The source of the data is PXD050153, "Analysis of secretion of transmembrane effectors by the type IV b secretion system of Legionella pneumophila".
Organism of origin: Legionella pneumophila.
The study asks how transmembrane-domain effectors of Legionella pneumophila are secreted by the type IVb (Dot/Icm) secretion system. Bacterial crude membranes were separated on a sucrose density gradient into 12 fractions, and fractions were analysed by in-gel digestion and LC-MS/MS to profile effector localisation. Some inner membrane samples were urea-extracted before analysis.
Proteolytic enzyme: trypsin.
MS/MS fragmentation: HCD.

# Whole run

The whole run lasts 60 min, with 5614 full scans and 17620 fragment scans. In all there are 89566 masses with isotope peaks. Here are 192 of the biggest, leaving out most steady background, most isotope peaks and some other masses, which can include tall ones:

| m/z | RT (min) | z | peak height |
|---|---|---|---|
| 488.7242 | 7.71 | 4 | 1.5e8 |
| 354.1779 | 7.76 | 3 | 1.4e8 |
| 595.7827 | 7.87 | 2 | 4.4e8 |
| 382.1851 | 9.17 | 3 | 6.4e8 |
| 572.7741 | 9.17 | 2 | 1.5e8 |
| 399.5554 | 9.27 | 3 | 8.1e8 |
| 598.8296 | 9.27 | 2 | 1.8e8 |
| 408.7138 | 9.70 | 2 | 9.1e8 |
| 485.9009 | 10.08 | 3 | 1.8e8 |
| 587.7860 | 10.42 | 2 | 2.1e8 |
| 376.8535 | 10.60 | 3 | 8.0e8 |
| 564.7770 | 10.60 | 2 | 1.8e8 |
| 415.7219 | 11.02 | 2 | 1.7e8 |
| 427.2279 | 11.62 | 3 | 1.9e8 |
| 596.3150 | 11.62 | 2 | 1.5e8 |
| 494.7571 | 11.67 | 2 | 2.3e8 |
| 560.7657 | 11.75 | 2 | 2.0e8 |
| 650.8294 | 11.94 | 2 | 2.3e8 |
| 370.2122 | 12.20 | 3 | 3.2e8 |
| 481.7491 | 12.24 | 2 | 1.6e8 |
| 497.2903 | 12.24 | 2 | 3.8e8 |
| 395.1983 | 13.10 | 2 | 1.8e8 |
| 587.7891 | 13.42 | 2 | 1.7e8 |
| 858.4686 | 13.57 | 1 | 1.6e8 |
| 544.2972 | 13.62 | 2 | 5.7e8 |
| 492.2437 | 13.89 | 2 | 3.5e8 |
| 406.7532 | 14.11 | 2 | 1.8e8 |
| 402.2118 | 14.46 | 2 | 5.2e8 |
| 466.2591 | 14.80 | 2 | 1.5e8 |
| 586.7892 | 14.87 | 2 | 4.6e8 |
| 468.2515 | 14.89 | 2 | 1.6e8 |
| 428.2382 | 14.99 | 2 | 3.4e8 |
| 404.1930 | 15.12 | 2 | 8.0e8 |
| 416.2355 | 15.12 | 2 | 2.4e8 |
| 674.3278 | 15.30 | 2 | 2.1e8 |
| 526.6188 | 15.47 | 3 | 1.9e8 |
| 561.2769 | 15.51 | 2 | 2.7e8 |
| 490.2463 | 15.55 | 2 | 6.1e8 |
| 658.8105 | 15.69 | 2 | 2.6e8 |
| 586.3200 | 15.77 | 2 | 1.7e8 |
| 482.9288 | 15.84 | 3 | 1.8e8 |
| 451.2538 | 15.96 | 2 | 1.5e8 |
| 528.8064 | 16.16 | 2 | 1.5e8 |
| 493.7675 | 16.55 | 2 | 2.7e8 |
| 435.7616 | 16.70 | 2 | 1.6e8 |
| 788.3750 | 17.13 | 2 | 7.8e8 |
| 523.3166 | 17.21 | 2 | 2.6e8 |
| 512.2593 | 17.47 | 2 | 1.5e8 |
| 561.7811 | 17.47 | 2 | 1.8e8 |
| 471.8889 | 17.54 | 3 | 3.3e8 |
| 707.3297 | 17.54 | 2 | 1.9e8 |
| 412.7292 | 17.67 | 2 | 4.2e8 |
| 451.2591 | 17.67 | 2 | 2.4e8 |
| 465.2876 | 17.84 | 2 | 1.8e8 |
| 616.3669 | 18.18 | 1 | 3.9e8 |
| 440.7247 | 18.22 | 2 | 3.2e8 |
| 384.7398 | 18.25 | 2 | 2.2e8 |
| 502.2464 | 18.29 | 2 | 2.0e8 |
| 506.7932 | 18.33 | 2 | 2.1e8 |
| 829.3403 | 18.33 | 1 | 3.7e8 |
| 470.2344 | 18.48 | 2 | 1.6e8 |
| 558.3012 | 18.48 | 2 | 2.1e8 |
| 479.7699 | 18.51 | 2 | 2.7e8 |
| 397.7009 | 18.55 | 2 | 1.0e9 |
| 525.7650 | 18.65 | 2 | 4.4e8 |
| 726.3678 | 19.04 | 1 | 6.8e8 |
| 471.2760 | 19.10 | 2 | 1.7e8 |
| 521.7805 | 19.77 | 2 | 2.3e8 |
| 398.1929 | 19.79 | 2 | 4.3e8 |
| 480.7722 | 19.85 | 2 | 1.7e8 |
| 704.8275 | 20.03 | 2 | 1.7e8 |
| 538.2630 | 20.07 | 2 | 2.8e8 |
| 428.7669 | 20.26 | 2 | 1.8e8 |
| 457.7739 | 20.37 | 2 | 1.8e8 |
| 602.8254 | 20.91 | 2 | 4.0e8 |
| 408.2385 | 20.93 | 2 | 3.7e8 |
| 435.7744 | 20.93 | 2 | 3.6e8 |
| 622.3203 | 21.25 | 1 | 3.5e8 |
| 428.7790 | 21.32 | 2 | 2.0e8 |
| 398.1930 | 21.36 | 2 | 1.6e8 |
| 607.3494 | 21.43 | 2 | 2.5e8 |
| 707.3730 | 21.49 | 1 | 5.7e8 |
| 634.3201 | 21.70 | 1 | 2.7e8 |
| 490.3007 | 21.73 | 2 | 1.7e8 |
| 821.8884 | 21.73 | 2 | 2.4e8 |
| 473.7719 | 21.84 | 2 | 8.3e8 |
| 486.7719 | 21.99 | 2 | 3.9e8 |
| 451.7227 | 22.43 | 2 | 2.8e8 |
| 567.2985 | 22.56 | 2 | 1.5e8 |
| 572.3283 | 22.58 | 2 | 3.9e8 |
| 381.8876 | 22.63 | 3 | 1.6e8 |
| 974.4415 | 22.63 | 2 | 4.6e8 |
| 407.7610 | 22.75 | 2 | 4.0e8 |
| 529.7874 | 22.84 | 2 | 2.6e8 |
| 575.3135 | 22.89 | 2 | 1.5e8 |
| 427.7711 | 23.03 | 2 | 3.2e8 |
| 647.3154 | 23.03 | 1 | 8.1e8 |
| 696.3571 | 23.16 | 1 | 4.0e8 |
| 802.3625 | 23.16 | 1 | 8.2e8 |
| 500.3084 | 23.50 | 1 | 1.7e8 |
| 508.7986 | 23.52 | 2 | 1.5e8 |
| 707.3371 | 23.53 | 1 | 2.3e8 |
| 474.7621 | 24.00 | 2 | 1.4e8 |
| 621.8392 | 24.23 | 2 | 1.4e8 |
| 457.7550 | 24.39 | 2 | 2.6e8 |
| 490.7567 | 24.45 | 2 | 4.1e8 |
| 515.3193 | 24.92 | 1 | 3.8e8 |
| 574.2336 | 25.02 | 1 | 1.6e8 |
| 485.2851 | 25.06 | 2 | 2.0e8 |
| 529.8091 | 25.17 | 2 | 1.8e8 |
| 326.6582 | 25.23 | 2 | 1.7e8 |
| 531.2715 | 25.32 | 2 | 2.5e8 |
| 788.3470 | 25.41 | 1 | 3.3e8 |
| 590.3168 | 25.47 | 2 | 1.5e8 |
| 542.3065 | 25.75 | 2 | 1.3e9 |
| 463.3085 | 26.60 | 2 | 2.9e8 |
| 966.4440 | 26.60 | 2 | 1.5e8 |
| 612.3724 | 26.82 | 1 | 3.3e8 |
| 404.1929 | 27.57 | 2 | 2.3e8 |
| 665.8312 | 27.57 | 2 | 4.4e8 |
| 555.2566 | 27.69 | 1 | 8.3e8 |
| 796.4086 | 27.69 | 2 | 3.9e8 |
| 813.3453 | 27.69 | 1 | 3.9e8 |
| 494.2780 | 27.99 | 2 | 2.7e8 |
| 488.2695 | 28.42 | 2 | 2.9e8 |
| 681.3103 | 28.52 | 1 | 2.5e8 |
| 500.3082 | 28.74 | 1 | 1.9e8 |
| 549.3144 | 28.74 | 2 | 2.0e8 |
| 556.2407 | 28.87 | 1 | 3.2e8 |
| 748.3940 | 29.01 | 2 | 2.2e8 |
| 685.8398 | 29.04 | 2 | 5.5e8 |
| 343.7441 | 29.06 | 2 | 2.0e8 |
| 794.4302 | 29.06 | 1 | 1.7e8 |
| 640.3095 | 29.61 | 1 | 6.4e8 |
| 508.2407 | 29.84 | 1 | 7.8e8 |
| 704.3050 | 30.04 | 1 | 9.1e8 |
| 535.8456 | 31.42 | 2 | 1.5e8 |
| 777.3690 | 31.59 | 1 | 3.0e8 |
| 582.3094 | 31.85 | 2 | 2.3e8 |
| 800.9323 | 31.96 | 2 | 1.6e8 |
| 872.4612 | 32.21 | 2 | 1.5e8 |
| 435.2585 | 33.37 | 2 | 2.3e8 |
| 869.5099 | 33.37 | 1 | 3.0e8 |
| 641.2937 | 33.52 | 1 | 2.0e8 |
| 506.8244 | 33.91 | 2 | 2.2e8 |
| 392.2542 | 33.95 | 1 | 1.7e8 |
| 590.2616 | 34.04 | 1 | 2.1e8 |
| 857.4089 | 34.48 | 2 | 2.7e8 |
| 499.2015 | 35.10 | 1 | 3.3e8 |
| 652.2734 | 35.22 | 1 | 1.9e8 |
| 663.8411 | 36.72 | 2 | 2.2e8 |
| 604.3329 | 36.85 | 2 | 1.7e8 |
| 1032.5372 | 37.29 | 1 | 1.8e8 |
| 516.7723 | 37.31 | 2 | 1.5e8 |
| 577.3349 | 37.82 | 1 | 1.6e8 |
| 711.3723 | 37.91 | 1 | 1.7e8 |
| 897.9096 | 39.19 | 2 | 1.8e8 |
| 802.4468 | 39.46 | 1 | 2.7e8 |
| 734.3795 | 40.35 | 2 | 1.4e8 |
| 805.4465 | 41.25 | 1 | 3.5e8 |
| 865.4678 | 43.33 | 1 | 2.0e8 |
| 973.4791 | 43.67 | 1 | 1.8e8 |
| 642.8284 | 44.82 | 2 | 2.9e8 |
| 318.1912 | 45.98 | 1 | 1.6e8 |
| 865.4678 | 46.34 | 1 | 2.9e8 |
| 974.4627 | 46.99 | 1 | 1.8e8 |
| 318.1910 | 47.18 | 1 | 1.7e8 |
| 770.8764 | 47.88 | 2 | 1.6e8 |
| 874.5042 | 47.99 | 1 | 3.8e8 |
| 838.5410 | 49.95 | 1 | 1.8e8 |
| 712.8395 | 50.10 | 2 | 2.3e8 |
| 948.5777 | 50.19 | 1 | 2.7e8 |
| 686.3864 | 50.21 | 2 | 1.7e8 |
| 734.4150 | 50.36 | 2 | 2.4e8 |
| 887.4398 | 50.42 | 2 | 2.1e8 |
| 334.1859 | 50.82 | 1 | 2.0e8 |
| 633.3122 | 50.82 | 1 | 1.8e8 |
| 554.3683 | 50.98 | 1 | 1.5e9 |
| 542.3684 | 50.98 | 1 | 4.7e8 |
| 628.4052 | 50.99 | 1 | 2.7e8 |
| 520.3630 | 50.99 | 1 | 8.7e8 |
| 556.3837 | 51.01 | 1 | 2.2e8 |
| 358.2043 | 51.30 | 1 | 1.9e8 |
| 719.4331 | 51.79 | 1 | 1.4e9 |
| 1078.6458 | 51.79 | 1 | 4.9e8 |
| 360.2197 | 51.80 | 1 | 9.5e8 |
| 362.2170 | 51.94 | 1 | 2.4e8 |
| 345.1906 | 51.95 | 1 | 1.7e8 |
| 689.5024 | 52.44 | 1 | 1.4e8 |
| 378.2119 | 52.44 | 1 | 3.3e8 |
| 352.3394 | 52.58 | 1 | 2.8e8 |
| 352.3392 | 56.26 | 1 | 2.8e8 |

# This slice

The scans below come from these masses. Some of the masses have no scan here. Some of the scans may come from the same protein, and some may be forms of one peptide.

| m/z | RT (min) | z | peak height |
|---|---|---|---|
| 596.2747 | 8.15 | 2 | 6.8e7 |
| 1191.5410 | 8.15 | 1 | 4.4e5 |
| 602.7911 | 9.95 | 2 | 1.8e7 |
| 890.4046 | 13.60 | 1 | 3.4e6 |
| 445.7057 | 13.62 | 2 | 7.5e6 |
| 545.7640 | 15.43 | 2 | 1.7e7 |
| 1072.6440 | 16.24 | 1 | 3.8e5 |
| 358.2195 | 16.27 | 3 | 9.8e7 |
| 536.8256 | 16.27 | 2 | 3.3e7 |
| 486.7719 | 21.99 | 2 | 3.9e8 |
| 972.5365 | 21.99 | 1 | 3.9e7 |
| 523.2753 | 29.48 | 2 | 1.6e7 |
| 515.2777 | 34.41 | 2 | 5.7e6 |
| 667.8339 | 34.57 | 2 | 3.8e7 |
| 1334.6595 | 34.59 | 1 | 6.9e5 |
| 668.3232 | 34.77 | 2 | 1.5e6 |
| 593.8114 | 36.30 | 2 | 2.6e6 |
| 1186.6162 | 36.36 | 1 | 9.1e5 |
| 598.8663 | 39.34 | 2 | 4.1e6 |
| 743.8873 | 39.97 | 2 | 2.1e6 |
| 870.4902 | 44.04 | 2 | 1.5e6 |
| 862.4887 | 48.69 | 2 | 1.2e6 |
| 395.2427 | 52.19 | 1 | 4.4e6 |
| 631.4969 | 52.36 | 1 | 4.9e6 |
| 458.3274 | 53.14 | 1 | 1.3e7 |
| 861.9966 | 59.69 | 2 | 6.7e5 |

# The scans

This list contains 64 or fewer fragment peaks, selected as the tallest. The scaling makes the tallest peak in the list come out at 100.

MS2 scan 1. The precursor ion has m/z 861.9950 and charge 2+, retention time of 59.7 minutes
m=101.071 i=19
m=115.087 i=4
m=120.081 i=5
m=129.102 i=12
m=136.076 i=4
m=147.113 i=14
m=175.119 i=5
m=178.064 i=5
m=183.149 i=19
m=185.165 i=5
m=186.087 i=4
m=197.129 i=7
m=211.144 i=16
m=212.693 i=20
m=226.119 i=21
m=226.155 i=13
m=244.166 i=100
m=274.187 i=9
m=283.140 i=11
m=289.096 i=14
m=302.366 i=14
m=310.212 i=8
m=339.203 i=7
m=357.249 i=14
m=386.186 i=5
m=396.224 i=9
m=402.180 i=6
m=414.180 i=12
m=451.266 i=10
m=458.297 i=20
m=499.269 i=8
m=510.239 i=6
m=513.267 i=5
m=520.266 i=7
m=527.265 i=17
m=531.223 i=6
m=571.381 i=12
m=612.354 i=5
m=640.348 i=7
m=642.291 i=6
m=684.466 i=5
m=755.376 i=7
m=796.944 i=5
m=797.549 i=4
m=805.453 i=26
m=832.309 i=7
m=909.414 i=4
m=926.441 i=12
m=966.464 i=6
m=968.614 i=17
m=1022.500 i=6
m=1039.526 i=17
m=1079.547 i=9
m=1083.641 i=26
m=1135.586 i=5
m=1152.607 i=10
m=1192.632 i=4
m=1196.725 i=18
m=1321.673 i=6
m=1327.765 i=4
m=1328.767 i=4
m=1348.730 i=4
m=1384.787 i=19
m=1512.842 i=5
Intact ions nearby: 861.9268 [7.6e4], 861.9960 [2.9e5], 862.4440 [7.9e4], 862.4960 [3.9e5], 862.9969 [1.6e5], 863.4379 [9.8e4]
Top hit: LPQGMIDGNLLITLPK 0.99
Fragment annotation:
* 101.071 = Q immonium
* 129.102 = y1-H2O
* 147.113 = y1
* 183.149 = a2
* 186.087 = QG internal
* 211.144 = b2
* 226.119 = PQ internal
* 226.155 = y2-H2O
* 244.166 = y2
* 283.140 = PQG internal
* 339.203 = b3
* 357.249 = y3
* 396.224 = b4
* 414.180 = PQGM internal
* 458.297 = y4
* 499.269 = a5
* 510.239 = b5-NH3
* 527.265 = b5
* 571.381 = y5
* 612.354 = a6
* 640.348 = b6
* 642.291 = PQGMID internal
* 684.466 = y6
* 755.376 = b7
* 796.944 = y15-NH3^2+
* 797.549 = y7
* 805.453 = y15^2+
* 909.414 = b9-NH3
* 926.441 = b9
* 968.614 = y9
* 1022.500 = b10-NH3
* 1039.526 = b10
* 1083.641 = y10
* 1135.586 = b11-NH3
* 1152.607 = b11
* 1196.725 = y11
* 1327.765 = y12
* 1328.767 = y12 13C
* 1348.730 = b13-H2O
* 1384.787 = y13
* 1512.842 = y14

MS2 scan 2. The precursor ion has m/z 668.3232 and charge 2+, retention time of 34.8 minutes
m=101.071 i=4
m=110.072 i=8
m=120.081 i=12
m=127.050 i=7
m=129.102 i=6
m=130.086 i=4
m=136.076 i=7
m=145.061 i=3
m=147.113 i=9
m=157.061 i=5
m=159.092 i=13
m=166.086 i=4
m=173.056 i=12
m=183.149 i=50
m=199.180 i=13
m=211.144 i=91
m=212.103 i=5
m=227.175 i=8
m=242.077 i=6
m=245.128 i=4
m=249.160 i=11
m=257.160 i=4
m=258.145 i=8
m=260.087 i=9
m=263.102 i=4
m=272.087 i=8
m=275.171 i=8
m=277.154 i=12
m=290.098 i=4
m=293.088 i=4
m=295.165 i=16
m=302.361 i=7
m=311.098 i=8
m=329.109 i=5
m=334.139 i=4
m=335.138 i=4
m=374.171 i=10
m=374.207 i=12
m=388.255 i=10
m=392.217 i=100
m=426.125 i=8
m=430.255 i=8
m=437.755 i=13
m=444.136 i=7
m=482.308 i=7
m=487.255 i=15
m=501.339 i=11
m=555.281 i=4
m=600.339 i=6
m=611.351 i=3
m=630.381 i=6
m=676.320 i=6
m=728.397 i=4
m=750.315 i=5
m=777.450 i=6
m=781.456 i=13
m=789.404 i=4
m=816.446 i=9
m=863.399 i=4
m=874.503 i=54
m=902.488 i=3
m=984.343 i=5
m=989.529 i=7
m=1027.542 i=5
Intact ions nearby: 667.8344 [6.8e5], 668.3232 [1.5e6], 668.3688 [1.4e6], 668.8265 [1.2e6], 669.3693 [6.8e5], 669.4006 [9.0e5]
Top hit: GDSSN(deam)PFELIQK 0.99
Fragment annotation:
* 101.071 = Q immonium
* 120.081 = F immonium
* 129.102 = y1-H2O
* 130.086 = y1-NH3
* 145.061 = a2
* 147.113 = y1
* 173.056 = b2
* 242.077 = b3-H2O
* 257.160 = y2-H2O
* 258.145 = y2-NH3
* 260.087 = b3
* 272.087 = DSS-H2O internal
* 275.171 = y2
* 290.098 = DSS internal
* 329.109 = b4-H2O
* 374.171 = PFE internal
* 388.255 = y3
* 437.755 = y7^2+
* 444.136 = b5-H2O
* 487.255 = PFEL internal
* 501.339 = y4
* 600.339 = PFELI internal
* 630.381 = y5
* 728.397 = PFELIQ internal
* 777.450 = y6
* 874.503 = y7
* 989.529 = y8

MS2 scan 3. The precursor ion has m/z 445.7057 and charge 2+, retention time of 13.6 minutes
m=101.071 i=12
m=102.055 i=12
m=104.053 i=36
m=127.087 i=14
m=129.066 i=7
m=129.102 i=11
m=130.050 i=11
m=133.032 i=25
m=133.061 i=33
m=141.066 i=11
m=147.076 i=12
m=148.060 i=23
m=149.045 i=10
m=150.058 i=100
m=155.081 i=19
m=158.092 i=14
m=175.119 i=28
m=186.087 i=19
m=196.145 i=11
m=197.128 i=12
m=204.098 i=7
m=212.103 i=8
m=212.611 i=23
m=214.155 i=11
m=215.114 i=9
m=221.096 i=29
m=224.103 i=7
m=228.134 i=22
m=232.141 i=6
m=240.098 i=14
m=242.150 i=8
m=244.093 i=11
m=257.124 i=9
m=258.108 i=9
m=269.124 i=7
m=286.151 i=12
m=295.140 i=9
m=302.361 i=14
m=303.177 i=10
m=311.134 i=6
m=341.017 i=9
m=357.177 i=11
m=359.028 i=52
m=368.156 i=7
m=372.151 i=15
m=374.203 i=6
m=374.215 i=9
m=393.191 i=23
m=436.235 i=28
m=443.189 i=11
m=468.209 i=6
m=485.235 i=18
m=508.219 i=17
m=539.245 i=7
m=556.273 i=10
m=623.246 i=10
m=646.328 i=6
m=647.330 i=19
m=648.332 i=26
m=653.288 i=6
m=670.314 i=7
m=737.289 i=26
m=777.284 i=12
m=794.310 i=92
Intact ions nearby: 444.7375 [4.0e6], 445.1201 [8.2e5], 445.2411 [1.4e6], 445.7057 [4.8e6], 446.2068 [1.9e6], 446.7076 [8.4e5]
Top hit: INEQANAM 0.99
Fragment annotation:
* 101.071 = Q immonium
* 102.055 = E immonium
* 104.053 = M immonium
* 150.058 = y1
* 221.096 = y2
* 228.134 = b2
* 257.124 = ANA internal
* 357.177 = b3
* 372.151 = NEQ internal
* 443.189 = NEQA internal
* 468.209 = b4-NH3
* 485.235 = b4
* 539.245 = b5-NH3
* 556.273 = b5
* 653.288 = b6-NH3
* 670.314 = b6

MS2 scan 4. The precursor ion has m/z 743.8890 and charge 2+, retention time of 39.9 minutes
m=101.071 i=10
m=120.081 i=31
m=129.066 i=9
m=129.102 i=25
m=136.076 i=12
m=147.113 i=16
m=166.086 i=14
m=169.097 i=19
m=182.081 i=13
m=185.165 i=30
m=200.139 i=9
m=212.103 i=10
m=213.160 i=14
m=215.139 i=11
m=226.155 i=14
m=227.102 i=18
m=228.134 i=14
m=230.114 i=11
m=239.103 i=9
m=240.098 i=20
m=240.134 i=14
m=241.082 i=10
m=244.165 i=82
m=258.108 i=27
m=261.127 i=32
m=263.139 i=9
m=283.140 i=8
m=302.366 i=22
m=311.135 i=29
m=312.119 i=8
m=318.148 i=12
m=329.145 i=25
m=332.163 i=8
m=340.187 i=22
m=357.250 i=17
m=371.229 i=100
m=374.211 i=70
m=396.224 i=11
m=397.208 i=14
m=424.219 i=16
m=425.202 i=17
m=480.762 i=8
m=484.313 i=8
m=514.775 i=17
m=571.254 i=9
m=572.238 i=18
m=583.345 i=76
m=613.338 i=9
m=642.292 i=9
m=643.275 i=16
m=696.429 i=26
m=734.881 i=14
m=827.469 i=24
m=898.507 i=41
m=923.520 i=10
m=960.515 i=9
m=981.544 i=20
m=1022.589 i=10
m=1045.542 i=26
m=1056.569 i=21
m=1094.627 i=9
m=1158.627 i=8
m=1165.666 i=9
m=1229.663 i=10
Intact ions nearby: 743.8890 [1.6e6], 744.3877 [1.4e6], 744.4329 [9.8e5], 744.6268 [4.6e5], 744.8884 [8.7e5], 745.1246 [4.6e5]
Top hit: QQ(deam)ALM(ox)AMLPELPK 0.98
Fragment annotation:
* 101.071 = a1
* 129.102 = y1-H2O
* 147.113 = y1
* 226.155 = y2-H2O
* 227.102 = PE internal
* 230.114 = a2
* 240.098 = b2-H2O
* 241.082 = b2-NH3
* 244.165 = y2
* 258.108 = b2
* 261.127 = LM(ox) internal
* 311.135 = b3-H2O
* 312.119 = b3-NH3
* 329.145 = b3
* 332.163 = ALM(ox) internal
* 340.187 = LPE internal
* 357.250 = y3
* 424.219 = b4-H2O
* 425.202 = b4-NH3
* 571.254 = b5-H2O
* 572.238 = b5-NH3
* 583.345 = y5
* 642.292 = b6-H2O
* 643.275 = b6-NH3
* 696.429 = y6
* 734.881 = p-H2O^2+
* 827.469 = y7
* 898.507 = y8
* 981.544 = y9-CH4SO
* 1045.542 = y9
* 1094.627 = y10-CH4SO
* 1158.627 = y10
* 1165.666 = y11-CH4SO
* 1229.663 = y11

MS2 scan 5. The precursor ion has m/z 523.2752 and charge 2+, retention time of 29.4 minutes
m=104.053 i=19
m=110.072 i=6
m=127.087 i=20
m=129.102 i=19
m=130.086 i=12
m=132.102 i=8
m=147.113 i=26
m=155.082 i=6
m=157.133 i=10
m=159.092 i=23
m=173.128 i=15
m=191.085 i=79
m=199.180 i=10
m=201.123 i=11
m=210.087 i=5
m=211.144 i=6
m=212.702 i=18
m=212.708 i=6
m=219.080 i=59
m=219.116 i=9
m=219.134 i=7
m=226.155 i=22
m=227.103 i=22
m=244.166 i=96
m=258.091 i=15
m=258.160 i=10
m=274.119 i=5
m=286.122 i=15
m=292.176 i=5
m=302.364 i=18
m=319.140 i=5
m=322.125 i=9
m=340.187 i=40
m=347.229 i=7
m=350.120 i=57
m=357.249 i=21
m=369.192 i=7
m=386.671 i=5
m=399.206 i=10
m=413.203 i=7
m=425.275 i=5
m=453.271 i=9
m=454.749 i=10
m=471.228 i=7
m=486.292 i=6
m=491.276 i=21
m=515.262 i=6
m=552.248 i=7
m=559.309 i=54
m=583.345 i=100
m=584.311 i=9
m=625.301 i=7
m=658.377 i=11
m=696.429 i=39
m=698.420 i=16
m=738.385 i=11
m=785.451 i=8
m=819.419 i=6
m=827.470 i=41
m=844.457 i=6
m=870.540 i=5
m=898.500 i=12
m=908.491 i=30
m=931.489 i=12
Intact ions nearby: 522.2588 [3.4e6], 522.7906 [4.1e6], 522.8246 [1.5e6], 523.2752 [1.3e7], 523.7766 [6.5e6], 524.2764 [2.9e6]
Compared with scan 4, this peptide measures about 441.23 Da lighter. Shared peaks include scan 4's y1, y2, y3, y5, y6, y7 and y8.
Top hit: M(ox)AMLPELPK 0.99
Fragment annotation:
* 104.053 = M immonium
* 129.102 = y1-H2O
* 130.086 = y1-NH3
* 147.113 = y1
* 155.082 = b2-CH4SO
* 191.085 = a2
* 211.144 = LP internal
* 219.080 = b2
* 226.155 = y2-H2O
* 227.103 = PE internal
* 244.166 = y2
* 286.122 = b3-CH4SO
* 292.176 = y5^2+
* 322.125 = a3
* 340.187 = LPE internal
* 350.120 = b3
* 357.249 = y3
* 399.206 = b4-CH4SO
* 453.271 = LPEL internal
* 471.228 = MLPE internal
* 486.292 = y4
* 491.276 = p-CH4SO^2+
* 583.345 = y5
* 625.301 = b6-CH4SO
* 696.429 = y6
* 738.385 = b7-CH4SO
* 827.470 = y7
* 898.500 = y8

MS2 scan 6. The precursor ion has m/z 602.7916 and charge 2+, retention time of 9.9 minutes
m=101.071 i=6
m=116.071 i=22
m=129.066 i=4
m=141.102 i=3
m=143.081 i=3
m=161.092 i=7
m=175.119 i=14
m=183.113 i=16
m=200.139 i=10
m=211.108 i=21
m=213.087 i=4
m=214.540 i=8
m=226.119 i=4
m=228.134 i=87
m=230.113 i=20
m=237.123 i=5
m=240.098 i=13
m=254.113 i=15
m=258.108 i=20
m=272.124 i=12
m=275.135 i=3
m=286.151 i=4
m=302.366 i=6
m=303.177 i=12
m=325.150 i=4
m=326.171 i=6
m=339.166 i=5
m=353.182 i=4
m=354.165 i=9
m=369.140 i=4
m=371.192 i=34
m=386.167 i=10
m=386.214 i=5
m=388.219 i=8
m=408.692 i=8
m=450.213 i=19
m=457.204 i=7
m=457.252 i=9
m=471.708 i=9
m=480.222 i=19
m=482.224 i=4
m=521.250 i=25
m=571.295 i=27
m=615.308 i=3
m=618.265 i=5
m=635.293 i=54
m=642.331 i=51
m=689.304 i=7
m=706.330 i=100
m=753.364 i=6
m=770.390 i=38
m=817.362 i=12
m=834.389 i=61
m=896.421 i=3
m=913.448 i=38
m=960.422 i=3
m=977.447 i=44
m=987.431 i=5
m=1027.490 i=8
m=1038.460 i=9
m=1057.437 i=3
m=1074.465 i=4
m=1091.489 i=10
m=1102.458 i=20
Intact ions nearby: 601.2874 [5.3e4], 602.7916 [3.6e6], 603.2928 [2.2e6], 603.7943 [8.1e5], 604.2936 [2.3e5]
Top hit: INE(me)QANAM(ox)QR 0.90
Fragment annotation:
* 101.071 = Q immonium
* 175.119 = y1
* 200.139 = a2
* 211.108 = b2-NH3
* 228.134 = b2
* 230.113 = NE(me)-CO internal
* 240.098 = NE(me)-H2O internal
* 254.113 = E(me)Q-H2O internal
* 258.108 = NE(me) internal
* 272.124 = E(me)Q internal
* 286.151 = y2-NH3
* 303.177 = y2
* 353.182 = b3-H2O
* 354.165 = b3-NH3
* 371.192 = b3
* 386.167 = NE(me)Q internal
* 386.214 = y3-CH4SO
* 450.213 = y3
* 457.204 = NE(me)QA internal
* 457.252 = y4-CH4SO
* 480.222 = y8-H2O^2+
* 482.224 = b4-NH3
* 521.250 = y4
* 571.295 = y5-CH4SO
* 618.265 = y5-NH3
* 635.293 = y5
* 642.331 = y6-CH4SO
* 689.304 = y6-NH3
* 706.330 = y6
* 770.390 = y7-CH4SO
* 817.362 = y7-NH3
* 834.389 = y7
* 913.448 = y8-CH4SO
* 960.422 = y8-NH3
* 977.447 = y8
* 1027.490 = y9-CH4SO
* 1074.465 = y9-NH3
* 1091.489 = y9

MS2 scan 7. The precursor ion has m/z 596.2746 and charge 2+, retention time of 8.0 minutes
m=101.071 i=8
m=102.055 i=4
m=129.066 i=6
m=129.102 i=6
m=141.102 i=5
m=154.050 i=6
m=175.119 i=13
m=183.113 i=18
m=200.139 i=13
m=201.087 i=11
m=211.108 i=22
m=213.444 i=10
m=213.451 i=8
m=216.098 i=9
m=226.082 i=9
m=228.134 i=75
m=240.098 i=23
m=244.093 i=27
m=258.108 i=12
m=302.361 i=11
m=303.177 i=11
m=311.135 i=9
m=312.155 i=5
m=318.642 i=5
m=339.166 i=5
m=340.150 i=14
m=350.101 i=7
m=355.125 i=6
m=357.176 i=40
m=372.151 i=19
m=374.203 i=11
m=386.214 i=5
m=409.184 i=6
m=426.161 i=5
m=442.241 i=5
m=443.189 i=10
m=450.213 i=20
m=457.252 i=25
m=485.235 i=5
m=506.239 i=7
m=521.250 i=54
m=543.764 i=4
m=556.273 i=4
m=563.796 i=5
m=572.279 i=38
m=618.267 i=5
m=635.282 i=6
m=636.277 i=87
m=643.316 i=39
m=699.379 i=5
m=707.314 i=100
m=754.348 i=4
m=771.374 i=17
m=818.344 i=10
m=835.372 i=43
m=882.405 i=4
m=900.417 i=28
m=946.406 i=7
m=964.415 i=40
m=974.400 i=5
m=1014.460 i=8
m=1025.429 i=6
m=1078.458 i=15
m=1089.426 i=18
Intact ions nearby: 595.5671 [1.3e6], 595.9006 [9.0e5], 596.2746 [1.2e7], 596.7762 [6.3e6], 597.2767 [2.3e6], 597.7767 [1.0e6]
Relative to scan 6, the neutral mass is about 13.03 Da lighter. Shared peaks include that scan's b2, y1, y2, y3 and y4. Moved by the same mass: scan 6's y8 to 964.415, y9 to 1078.458.
Top hit: INEQAN(deam)AM(ox)QR 0.99
Fragment annotation:
* 101.071 = Q immonium
* 102.055 = E immonium
* 175.119 = y1
* 200.139 = a2
* 211.108 = b2-NH3
* 216.098 = NE-CO internal
* 226.082 = NE-H2O internal
* 228.134 = b2
* 240.098 = EQ-H2O internal
* 244.093 = NE internal
* 258.108 = EQ internal
* 303.177 = y2
* 318.642 = y5^2+
* 339.166 = b3-H2O
* 340.150 = b3-NH3
* 357.176 = b3
* 372.151 = NEQ internal
* 386.214 = y3-CH4SO
* 443.189 = NEQA internal
* 450.213 = y3
* 457.252 = y4-CH4SO
* 485.235 = b4
* 521.250 = y4
* 556.273 = b5
* 572.279 = y5-CH4SO
* 636.277 = y5
* 643.316 = y6-CH4SO
* 707.314 = y6
* 771.374 = y7-CH4SO
* 818.344 = y7-NH3
* 835.372 = y7
* 900.417 = y8-CH4SO
* 946.406 = y8-H2O
* 964.415 = y8
* 1014.460 = y9-CH4SO
* 1078.458 = y9

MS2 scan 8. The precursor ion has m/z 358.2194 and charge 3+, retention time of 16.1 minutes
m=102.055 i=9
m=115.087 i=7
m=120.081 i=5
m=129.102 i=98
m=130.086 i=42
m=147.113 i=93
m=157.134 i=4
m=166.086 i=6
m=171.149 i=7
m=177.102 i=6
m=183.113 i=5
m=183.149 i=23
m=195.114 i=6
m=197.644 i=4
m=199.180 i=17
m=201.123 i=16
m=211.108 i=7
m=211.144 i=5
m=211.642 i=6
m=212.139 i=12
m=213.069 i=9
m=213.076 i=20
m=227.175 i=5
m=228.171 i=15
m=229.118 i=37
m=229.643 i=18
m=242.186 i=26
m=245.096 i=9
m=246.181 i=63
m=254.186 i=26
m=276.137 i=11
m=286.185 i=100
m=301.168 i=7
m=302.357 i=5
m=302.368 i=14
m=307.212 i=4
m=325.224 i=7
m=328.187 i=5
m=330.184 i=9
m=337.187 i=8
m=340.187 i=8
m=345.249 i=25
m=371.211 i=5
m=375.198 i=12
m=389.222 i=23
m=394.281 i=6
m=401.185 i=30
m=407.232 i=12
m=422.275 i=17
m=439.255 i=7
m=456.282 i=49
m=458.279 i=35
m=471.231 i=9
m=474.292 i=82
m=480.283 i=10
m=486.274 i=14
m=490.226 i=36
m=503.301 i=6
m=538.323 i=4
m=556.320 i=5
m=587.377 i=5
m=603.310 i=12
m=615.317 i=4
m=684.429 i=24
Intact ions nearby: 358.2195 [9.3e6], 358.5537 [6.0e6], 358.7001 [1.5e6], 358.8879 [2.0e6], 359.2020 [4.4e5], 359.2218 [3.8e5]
Top hit: LKM(ox)PIEVVK 0.99
Fragment annotation:
* 102.055 = E immonium
* 129.102 = y1-H2O
* 130.086 = y1-NH3
* 147.113 = y1
* 195.114 = b3^2+
* 228.171 = y2-H2O
* 242.186 = b2
* 246.181 = y2
* 325.224 = b3-CH4SO
* 328.187 = EVV internal
* 340.187 = PIE internal
* 345.249 = y3
* 371.211 = b3-H2O
* 389.222 = b3
* 407.232 = y7-H2O^2+
* 422.275 = b4-CH4SO
* 439.255 = PIEV internal
* 456.282 = y4-H2O
* 458.279 = a4
* 474.292 = y4
* 480.283 = y8^2+
* 486.274 = b4
* 538.323 = PIEVV internal
* 587.377 = y5
* 684.429 = y6

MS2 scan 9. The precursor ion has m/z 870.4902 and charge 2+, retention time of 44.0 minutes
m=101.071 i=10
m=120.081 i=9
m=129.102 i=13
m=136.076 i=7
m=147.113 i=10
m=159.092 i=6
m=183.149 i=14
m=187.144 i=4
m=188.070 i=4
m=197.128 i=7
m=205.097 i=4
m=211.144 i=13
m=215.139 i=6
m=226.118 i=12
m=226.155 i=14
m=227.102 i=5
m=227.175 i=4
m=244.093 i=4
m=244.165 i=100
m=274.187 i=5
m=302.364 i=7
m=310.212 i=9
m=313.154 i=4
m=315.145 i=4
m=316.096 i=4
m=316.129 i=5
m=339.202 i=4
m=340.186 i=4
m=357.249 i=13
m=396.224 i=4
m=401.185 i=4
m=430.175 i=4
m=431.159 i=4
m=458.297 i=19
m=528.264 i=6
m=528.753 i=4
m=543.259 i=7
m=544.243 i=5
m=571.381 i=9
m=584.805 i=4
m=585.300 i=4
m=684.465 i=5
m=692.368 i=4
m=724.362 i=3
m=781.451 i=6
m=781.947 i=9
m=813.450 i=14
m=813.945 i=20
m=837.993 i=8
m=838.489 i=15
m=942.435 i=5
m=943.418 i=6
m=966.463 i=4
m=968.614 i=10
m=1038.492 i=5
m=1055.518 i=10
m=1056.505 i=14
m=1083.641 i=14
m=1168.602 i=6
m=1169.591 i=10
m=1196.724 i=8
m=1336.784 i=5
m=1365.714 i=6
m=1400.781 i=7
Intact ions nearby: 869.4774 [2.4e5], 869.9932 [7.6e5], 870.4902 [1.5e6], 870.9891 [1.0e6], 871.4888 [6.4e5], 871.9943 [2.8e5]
Top hit: LPQGM(ox)IDGNLLITLPK with an M+1 precursor 0.90
Fragment annotation:
* 101.071 = Q immonium
* 129.102 = y1-H2O
* 147.113 = y1
* 183.149 = a2
* 187.144 = IT-CO internal
* 197.128 = IT-H2O internal
* 211.144 = b2
* 215.139 = IT internal
* 226.118 = PQ internal
* 226.155 = y2-H2O
* 227.175 = LL internal
* 244.165 = y2
* 339.202 = b3
* 357.249 = y3
* 396.224 = b4
* 430.175 = PQGM(ox) internal
* 458.297 = y4
* 543.259 = b5
* 571.381 = y5
* 684.465 = y6
* 781.451 = y15-CH4SO^2+
* 781.947 = y15-CH4SO^2+ 13C
* 813.450 = y15^2+
* 813.945 = y15^2+ 13C
* 837.993 = p-CH4SO^2+
* 838.489 = p-CH4SO^2+ 13C
* 942.435 = b9
* 968.614 = y9
* 1038.492 = b10-NH3
* 1055.518 = b10
* 1083.641 = y10
* 1168.602 = b11
* 1196.724 = y11
* 1336.784 = y13-CH4SO
* 1365.714 = b13-NH3
* 1400.781 = y13

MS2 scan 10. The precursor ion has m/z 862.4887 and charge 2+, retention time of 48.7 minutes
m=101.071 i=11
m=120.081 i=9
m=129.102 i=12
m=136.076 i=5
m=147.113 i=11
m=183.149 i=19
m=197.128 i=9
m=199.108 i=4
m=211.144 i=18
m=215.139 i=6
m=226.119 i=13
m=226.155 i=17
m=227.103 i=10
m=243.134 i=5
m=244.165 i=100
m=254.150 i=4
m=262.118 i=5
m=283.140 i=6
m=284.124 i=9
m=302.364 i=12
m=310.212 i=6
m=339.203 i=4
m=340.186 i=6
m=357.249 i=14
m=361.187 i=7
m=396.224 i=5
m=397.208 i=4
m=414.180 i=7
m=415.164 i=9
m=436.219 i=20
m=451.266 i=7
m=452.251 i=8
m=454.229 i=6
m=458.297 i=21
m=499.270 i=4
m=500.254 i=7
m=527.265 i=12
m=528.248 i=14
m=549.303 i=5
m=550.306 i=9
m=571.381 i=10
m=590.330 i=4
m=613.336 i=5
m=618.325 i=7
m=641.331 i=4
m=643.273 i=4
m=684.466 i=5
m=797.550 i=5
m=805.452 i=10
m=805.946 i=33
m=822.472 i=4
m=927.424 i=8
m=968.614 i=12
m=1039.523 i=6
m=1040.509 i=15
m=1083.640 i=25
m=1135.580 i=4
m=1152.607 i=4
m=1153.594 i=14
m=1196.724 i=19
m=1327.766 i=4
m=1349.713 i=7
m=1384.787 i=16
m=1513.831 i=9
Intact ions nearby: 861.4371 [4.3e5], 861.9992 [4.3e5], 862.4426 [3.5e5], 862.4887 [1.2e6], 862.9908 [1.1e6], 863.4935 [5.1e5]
Against scan 1, the neutral mass is about 0.99 Da heavier. Recurring here: that scan's y5, y6, y7, y9, y10, y11, y12 and y13. Shifted by that mass: that scan's b3 to 340.186, b4 to 397.208, b5 to 528.248, b6 to 641.331, b9 to 927.424.
Top hit: LPQ(deam)GMIDGNLLITLPK 0.99
Fragment annotation:
* 129.102 = y1-H2O
* 147.113 = y1
* 183.149 = a2
* 197.128 = IT-H2O internal
* 199.108 = PQ(deam)-CO internal
* 211.144 = b2
* 215.139 = IT internal
* 226.155 = y2-H2O
* 227.103 = PQ(deam) internal
* 244.165 = y2
* 284.124 = PQ(deam)G internal
* 340.186 = b3
* 357.249 = y3
* 397.208 = b4
* 415.164 = PQ(deam)GM internal
* 458.297 = y4
* 500.254 = a5
* 528.248 = b5
* 571.381 = y5
* 613.336 = a6
* 641.331 = b6
* 643.273 = PQ(deam)GMID internal
* 684.466 = y6
* 797.550 = y7
* 805.946 = y15^2+
* 927.424 = b9
* 968.614 = y9
* 1040.509 = b10
* 1083.640 = y10
* 1135.580 = b11-H2O
* 1153.594 = b11
* 1196.724 = y11
* 1327.766 = y12
* 1349.713 = b13-H2O
* 1384.787 = y13
* 1513.831 = y14

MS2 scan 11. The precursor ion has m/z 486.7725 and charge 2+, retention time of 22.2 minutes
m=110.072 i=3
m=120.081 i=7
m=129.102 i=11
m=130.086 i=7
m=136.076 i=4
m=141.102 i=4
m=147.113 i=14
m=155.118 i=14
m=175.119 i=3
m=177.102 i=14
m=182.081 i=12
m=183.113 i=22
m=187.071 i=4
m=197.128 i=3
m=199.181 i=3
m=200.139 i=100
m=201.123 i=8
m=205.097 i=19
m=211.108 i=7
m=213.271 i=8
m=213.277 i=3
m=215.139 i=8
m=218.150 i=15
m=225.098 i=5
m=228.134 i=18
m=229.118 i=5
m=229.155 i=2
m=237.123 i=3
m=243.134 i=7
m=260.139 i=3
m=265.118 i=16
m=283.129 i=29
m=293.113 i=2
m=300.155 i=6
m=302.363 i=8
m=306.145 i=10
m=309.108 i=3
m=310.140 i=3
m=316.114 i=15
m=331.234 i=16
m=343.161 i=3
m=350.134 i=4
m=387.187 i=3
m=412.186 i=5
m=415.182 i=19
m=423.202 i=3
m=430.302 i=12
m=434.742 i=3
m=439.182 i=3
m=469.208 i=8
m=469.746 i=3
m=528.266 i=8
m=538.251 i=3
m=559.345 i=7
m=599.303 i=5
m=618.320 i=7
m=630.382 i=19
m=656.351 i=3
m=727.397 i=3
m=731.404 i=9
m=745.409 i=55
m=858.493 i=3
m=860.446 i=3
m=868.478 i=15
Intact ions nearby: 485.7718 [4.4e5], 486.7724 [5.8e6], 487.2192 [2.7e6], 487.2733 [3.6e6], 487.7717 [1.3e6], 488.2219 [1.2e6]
Top hit: NLDAEVLAK 0.99
Fragment annotation:
* 129.102 = y1-H2O
* 130.086 = y1-NH3
* 147.113 = y1
* 187.071 = DA internal
* 200.139 = a2
* 201.123 = y2-NH3
* 211.108 = b2-NH3
* 218.150 = y2
* 228.134 = b2
* 229.118 = LD internal
* 300.155 = LDA internal
* 316.114 = DAE internal
* 331.234 = y3
* 343.161 = b3
* 415.182 = DAEV internal
* 430.302 = y4
* 559.345 = y5
* 630.382 = y6
* 727.397 = y7-H2O
* 745.409 = y7
* 858.493 = y8

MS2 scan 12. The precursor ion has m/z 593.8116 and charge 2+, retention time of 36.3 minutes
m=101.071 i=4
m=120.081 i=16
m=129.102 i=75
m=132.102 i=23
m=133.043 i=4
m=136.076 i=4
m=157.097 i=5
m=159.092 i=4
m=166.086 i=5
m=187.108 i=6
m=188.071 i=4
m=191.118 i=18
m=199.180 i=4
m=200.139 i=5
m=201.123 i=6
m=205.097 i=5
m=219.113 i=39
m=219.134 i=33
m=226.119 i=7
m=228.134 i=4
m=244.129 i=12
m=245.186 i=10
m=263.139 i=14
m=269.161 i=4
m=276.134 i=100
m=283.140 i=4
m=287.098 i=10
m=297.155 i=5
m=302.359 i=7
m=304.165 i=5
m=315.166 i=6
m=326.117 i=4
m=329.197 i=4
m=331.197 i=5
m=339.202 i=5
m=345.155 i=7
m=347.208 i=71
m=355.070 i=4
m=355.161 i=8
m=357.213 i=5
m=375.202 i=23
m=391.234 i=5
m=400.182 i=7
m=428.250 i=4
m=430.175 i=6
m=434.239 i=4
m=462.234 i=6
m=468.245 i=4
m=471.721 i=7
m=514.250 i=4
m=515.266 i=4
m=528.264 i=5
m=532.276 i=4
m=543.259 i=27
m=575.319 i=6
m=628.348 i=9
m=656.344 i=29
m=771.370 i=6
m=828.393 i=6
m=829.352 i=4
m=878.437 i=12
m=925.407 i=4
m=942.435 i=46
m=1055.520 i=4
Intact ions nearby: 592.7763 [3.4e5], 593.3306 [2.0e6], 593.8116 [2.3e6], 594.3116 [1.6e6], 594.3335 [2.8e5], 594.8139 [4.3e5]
Top hit: LPQGM(ox)IDGNLL 0.99
Fragment annotation:
* 101.071 = Q immonium
* 132.102 = y1
* 245.186 = y2
* 283.140 = PQG internal
* 287.098 = DGN internal
* 339.202 = b3
* 400.182 = IDGN internal
* 430.175 = PQGM(ox) internal
* 514.250 = y5-NH3
* 515.266 = a5
* 543.259 = b5
* 628.348 = a6
* 656.344 = b6
* 771.370 = b7
* 828.393 = b8
* 878.437 = b9-CH4SO
* 925.407 = b9-NH3
* 942.435 = b9
* 1055.520 = b10

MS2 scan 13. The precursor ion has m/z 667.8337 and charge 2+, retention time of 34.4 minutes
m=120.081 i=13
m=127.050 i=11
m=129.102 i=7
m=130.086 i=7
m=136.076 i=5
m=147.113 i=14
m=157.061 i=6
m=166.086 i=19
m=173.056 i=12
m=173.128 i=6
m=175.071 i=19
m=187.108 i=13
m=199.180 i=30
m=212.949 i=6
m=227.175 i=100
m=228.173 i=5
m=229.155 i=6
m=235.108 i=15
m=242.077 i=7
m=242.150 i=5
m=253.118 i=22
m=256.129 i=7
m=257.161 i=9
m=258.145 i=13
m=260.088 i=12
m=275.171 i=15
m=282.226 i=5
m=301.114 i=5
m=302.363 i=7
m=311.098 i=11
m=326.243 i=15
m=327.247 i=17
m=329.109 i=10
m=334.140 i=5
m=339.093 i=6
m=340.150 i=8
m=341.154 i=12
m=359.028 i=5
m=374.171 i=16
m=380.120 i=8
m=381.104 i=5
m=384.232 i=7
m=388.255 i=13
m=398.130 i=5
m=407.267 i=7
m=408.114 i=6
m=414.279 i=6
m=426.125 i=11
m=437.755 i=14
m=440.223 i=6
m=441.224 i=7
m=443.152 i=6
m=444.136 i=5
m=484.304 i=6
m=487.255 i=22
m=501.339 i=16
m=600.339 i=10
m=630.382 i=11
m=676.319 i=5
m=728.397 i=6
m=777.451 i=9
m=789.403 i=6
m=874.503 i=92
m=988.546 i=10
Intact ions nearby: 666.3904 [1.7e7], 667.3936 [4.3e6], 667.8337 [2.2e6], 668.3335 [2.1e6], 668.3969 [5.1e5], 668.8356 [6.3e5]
Relative to scan 2, this peptide measures about 0.98 Da lighter. Shared peaks include scan 2's y1, y2, y3, y4, y5, y6, y7 and y7^2+. Moved by the same mass: that scan's y8 to 988.546.
Top hit: GDSSNPFELIQK 0.99
Fragment annotation:
* 120.081 = F immonium
* 129.102 = y1-H2O
* 130.086 = y1-NH3
* 147.113 = y1
* 173.056 = b2
* 242.077 = b3-H2O
* 257.161 = y2-H2O
* 258.145 = y2-NH3
* 260.088 = b3
* 275.171 = y2
* 329.109 = b4-H2O
* 374.171 = PFE internal
* 388.255 = y3
* 437.755 = y7^2+
* 443.152 = b5-H2O
* 444.136 = b5-NH3
* 487.255 = PFEL internal
* 501.339 = y4
* 600.339 = PFELI internal
* 630.382 = y5
* 728.397 = PFELIQ internal
* 777.451 = y6
* 874.503 = y7
* 988.546 = y8

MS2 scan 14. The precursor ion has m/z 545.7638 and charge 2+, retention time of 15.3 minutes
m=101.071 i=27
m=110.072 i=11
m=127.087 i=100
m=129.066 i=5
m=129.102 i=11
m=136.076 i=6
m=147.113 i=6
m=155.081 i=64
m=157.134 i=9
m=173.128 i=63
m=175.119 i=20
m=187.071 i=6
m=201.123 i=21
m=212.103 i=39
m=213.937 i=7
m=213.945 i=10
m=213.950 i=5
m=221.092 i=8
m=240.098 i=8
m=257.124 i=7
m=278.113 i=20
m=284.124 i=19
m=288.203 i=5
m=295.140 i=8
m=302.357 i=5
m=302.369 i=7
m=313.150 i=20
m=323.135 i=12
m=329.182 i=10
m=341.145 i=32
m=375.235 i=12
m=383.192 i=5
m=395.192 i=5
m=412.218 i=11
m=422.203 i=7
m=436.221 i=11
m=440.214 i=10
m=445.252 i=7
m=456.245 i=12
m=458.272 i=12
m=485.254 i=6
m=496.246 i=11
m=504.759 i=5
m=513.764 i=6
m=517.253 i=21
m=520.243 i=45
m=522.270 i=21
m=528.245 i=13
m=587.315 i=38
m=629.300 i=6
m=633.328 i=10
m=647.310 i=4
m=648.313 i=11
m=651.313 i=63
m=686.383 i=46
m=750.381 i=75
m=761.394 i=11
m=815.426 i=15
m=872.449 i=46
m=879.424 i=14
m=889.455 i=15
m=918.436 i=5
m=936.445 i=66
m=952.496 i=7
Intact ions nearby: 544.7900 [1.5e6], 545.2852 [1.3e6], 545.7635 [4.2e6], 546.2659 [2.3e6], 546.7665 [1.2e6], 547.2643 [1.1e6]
Top hit: GPGEVEM(ox)SLR 0.99
Fragment annotation:
* 127.087 = a2
* 155.081 = b2
* 173.128 = SL-CO internal
* 175.119 = y1
* 187.071 = GE internal
* 201.123 = SL internal
* 212.103 = b3
* 284.124 = PGE internal
* 288.203 = y2
* 313.150 = a4
* 323.135 = b4-H2O
* 341.145 = b4
* 375.235 = y3
* 383.192 = PGEV internal
* 412.218 = a5
* 422.203 = b5-H2O
* 440.214 = b5
* 458.272 = y4-CH4SO
* 485.254 = y9-CH4SO^2+
* 513.764 = p-CH4SO^2+
* 517.253 = y9^2+
* 522.270 = y4
* 587.315 = y5-CH4SO
* 651.313 = y5
* 686.383 = y6-CH4SO
* 750.381 = y6
* 815.426 = y7-CH4SO
* 872.449 = y8-CH4SO
* 879.424 = y7
* 918.436 = y8-H2O
* 936.445 = y8

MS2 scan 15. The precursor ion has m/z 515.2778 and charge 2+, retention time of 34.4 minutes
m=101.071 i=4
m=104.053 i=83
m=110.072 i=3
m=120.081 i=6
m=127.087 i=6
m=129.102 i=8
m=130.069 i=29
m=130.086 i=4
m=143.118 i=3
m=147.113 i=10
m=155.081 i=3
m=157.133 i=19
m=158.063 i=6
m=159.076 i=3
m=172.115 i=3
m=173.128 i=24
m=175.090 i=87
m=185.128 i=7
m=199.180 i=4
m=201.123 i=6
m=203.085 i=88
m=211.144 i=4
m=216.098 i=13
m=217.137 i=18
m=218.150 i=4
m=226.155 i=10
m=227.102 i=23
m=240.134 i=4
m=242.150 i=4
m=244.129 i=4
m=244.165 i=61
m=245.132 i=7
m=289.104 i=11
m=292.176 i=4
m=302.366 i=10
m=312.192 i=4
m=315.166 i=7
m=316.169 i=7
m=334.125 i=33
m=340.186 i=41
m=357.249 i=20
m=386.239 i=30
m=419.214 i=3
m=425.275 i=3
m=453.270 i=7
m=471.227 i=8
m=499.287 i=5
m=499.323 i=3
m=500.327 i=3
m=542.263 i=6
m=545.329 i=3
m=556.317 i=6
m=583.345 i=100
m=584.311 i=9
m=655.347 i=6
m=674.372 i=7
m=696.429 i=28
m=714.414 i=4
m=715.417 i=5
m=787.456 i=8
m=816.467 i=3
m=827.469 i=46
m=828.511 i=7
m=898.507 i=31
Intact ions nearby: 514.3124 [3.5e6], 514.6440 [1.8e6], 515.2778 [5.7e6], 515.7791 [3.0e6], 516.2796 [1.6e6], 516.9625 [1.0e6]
Against scan 5, this peptide measures about 15.99 Da lighter. Recurring here: scan 5's y1, y2, y3, y5, y5^2+, y6, y7 and y8. Shifted by that mass: scan 5's b2 to 203.085, b3 to 334.125.
Top hit: MAMLPELPK 0.99
Fragment annotation:
* 104.053 = M immonium
* 129.102 = y1-H2O
* 130.086 = y1-NH3
* 147.113 = y1
* 175.090 = a2
* 203.085 = b2
* 211.144 = LP internal
* 217.137 = ML-CO internal
* 226.155 = y2-H2O
* 227.102 = PE internal
* 244.165 = y2
* 245.132 = ML internal
* 292.176 = y5^2+
* 316.169 = AML internal
* 334.125 = b3
* 340.186 = LPE internal
* 357.249 = y3
* 453.270 = LPEL internal
* 471.227 = MLPE internal
* 583.345 = y5
* 696.429 = y6
* 827.469 = y7
* 898.507 = y8

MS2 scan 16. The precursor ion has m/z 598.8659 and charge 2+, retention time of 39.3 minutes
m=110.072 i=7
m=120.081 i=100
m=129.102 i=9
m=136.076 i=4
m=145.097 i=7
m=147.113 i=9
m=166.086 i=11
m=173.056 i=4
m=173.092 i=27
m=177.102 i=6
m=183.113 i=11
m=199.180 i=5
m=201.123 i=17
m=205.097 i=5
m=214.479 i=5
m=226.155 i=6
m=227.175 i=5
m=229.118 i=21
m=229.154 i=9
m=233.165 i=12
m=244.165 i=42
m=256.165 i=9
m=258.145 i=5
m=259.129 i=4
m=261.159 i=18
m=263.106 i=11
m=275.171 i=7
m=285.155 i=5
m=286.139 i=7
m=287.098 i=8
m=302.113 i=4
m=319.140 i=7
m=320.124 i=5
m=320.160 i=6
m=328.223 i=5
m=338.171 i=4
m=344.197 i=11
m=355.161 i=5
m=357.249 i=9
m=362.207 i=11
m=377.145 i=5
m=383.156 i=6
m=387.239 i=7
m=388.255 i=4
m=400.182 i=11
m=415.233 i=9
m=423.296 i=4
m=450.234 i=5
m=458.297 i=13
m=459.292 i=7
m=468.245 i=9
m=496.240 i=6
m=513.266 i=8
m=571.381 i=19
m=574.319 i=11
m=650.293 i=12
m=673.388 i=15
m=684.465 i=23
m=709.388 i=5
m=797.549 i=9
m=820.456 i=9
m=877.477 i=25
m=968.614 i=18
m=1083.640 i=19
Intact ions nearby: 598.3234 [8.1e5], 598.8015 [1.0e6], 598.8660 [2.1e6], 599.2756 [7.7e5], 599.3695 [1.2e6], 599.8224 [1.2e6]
Against scan 1, the neutral mass is about 526.26 Da lighter. Shared peaks include that scan's y2, y3, y4, y5, y6, y7, y9 and y10. Moved by the same mass: scan 1's b7 to 229.118 (b2 here), b9 to 400.182 (b4 here), b10 to 513.266 (b5 here).
Top hit: IDGNLLITLPK 0.99
Fragment annotation:
* 129.102 = y1-H2O
* 147.113 = y1
* 201.123 = a2
* 226.155 = y2-H2O
* 229.118 = b2
* 244.165 = y2
* 258.145 = a3
* 285.155 = GNL internal
* 286.139 = b3
* 287.098 = DGN internal
* 328.223 = LIT internal
* 357.249 = y3
* 383.156 = b4-NH3
* 400.182 = b4
* 458.297 = y4
* 496.240 = b5-NH3
* 513.266 = b5
* 571.381 = y5
* 684.465 = y6
* 797.549 = y7
* 968.614 = y9
* 1083.640 = y10

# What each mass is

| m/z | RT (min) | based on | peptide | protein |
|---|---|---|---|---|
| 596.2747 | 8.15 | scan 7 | INEQAN(deam)AM(ox)QR | DUF945 domain-containing protein (A0AAN5T1A0) |
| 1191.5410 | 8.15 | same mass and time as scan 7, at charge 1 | INEQAN(deam)AM(ox)QR | DUF945 domain-containing protein (A0AAN5T1A0) |
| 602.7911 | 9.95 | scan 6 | INE(me)QANAM(ox)QR | DUF945 domain-containing protein (A0AAN5T1A0) |
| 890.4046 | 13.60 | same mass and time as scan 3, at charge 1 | INEQANAM | DUF945 domain-containing protein (A0AAN5T1A0) |
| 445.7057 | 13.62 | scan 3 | INEQANAM | DUF945 domain-containing protein (A0AAN5T1A0) |
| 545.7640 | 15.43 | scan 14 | GPGEVEM(ox)SLR | DUF945 domain-containing protein (A0AAN5T1A0) |
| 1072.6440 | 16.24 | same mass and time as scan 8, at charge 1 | LKM(ox)PIEVVK | DUF945 domain-containing protein (A0AAN5T1A0) |
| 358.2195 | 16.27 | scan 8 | LKM(ox)PIEVVK | DUF945 domain-containing protein (A0AAN5T1A0) |
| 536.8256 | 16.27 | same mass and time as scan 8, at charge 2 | LKM(ox)PIEVVK | DUF945 domain-containing protein (A0AAN5T1A0) |
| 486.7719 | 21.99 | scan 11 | NLDAEVLAK | DUF945 domain-containing protein (A0AAN5T1A0) |
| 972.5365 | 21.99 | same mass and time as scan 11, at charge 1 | NLDAEVLAK | DUF945 domain-containing protein (A0AAN5T1A0) |
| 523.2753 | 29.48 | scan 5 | M(ox)AMLPELPK | DUF945 domain-containing protein (A0AAN5T1A0) |
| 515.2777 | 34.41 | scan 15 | MAMLPELPK | DUF945 domain-containing protein (A0AAN5T1A0) |
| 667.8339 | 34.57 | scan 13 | GDSSNPFELIQK | DUF945 domain-containing protein (A0AAN5T1A0) |
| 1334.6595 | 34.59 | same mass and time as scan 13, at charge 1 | GDSSNPFELIQK | DUF945 domain-containing protein (A0AAN5T1A0) |
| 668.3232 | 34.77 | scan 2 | GDSSN(deam)PFELIQK | DUF945 domain-containing protein (A0AAN5T1A0) |
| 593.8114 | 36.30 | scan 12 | LPQGM(ox)IDGNLL | DUF945 domain-containing protein (A0AAN5T1A0) |
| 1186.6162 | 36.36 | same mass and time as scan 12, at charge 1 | LPQGM(ox)IDGNLL | DUF945 domain-containing protein (A0AAN5T1A0) |
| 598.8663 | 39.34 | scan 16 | IDGNLLITLPK | DUF945 domain-containing protein (A0AAN5T1A0) |
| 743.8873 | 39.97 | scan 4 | QQ(deam)ALM(ox)AMLPELPK | DUF945 domain-containing protein (A0AAN5T1A0) |
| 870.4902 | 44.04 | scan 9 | LPQGM(ox)IDGNLLITLPK with an M+1 precursor | DUF945 domain-containing protein (A0AAN5T1A0) |
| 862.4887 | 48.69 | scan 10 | LPQ(deam)GMIDGNLLITLPK | DUF945 domain-containing protein (A0AAN5T1A0) |
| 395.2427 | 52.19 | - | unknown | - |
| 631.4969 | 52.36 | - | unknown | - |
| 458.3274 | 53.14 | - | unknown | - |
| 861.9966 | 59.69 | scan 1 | LPQGMIDGNLLITLPK | DUF945 domain-containing protein (A0AAN5T1A0) |

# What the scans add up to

- Scans 1, 2, 3, 4, 5, 6, 7, 8, 9, 10, 11, 12, 13, 14, 15 and 16: 11 peptides of DUF945 domain-containing protein (JBJ86_08235, A0AAN5T1A0). These scans cover residues 295-323, 330-342, 359-386 and 393-401 of its 494 residues.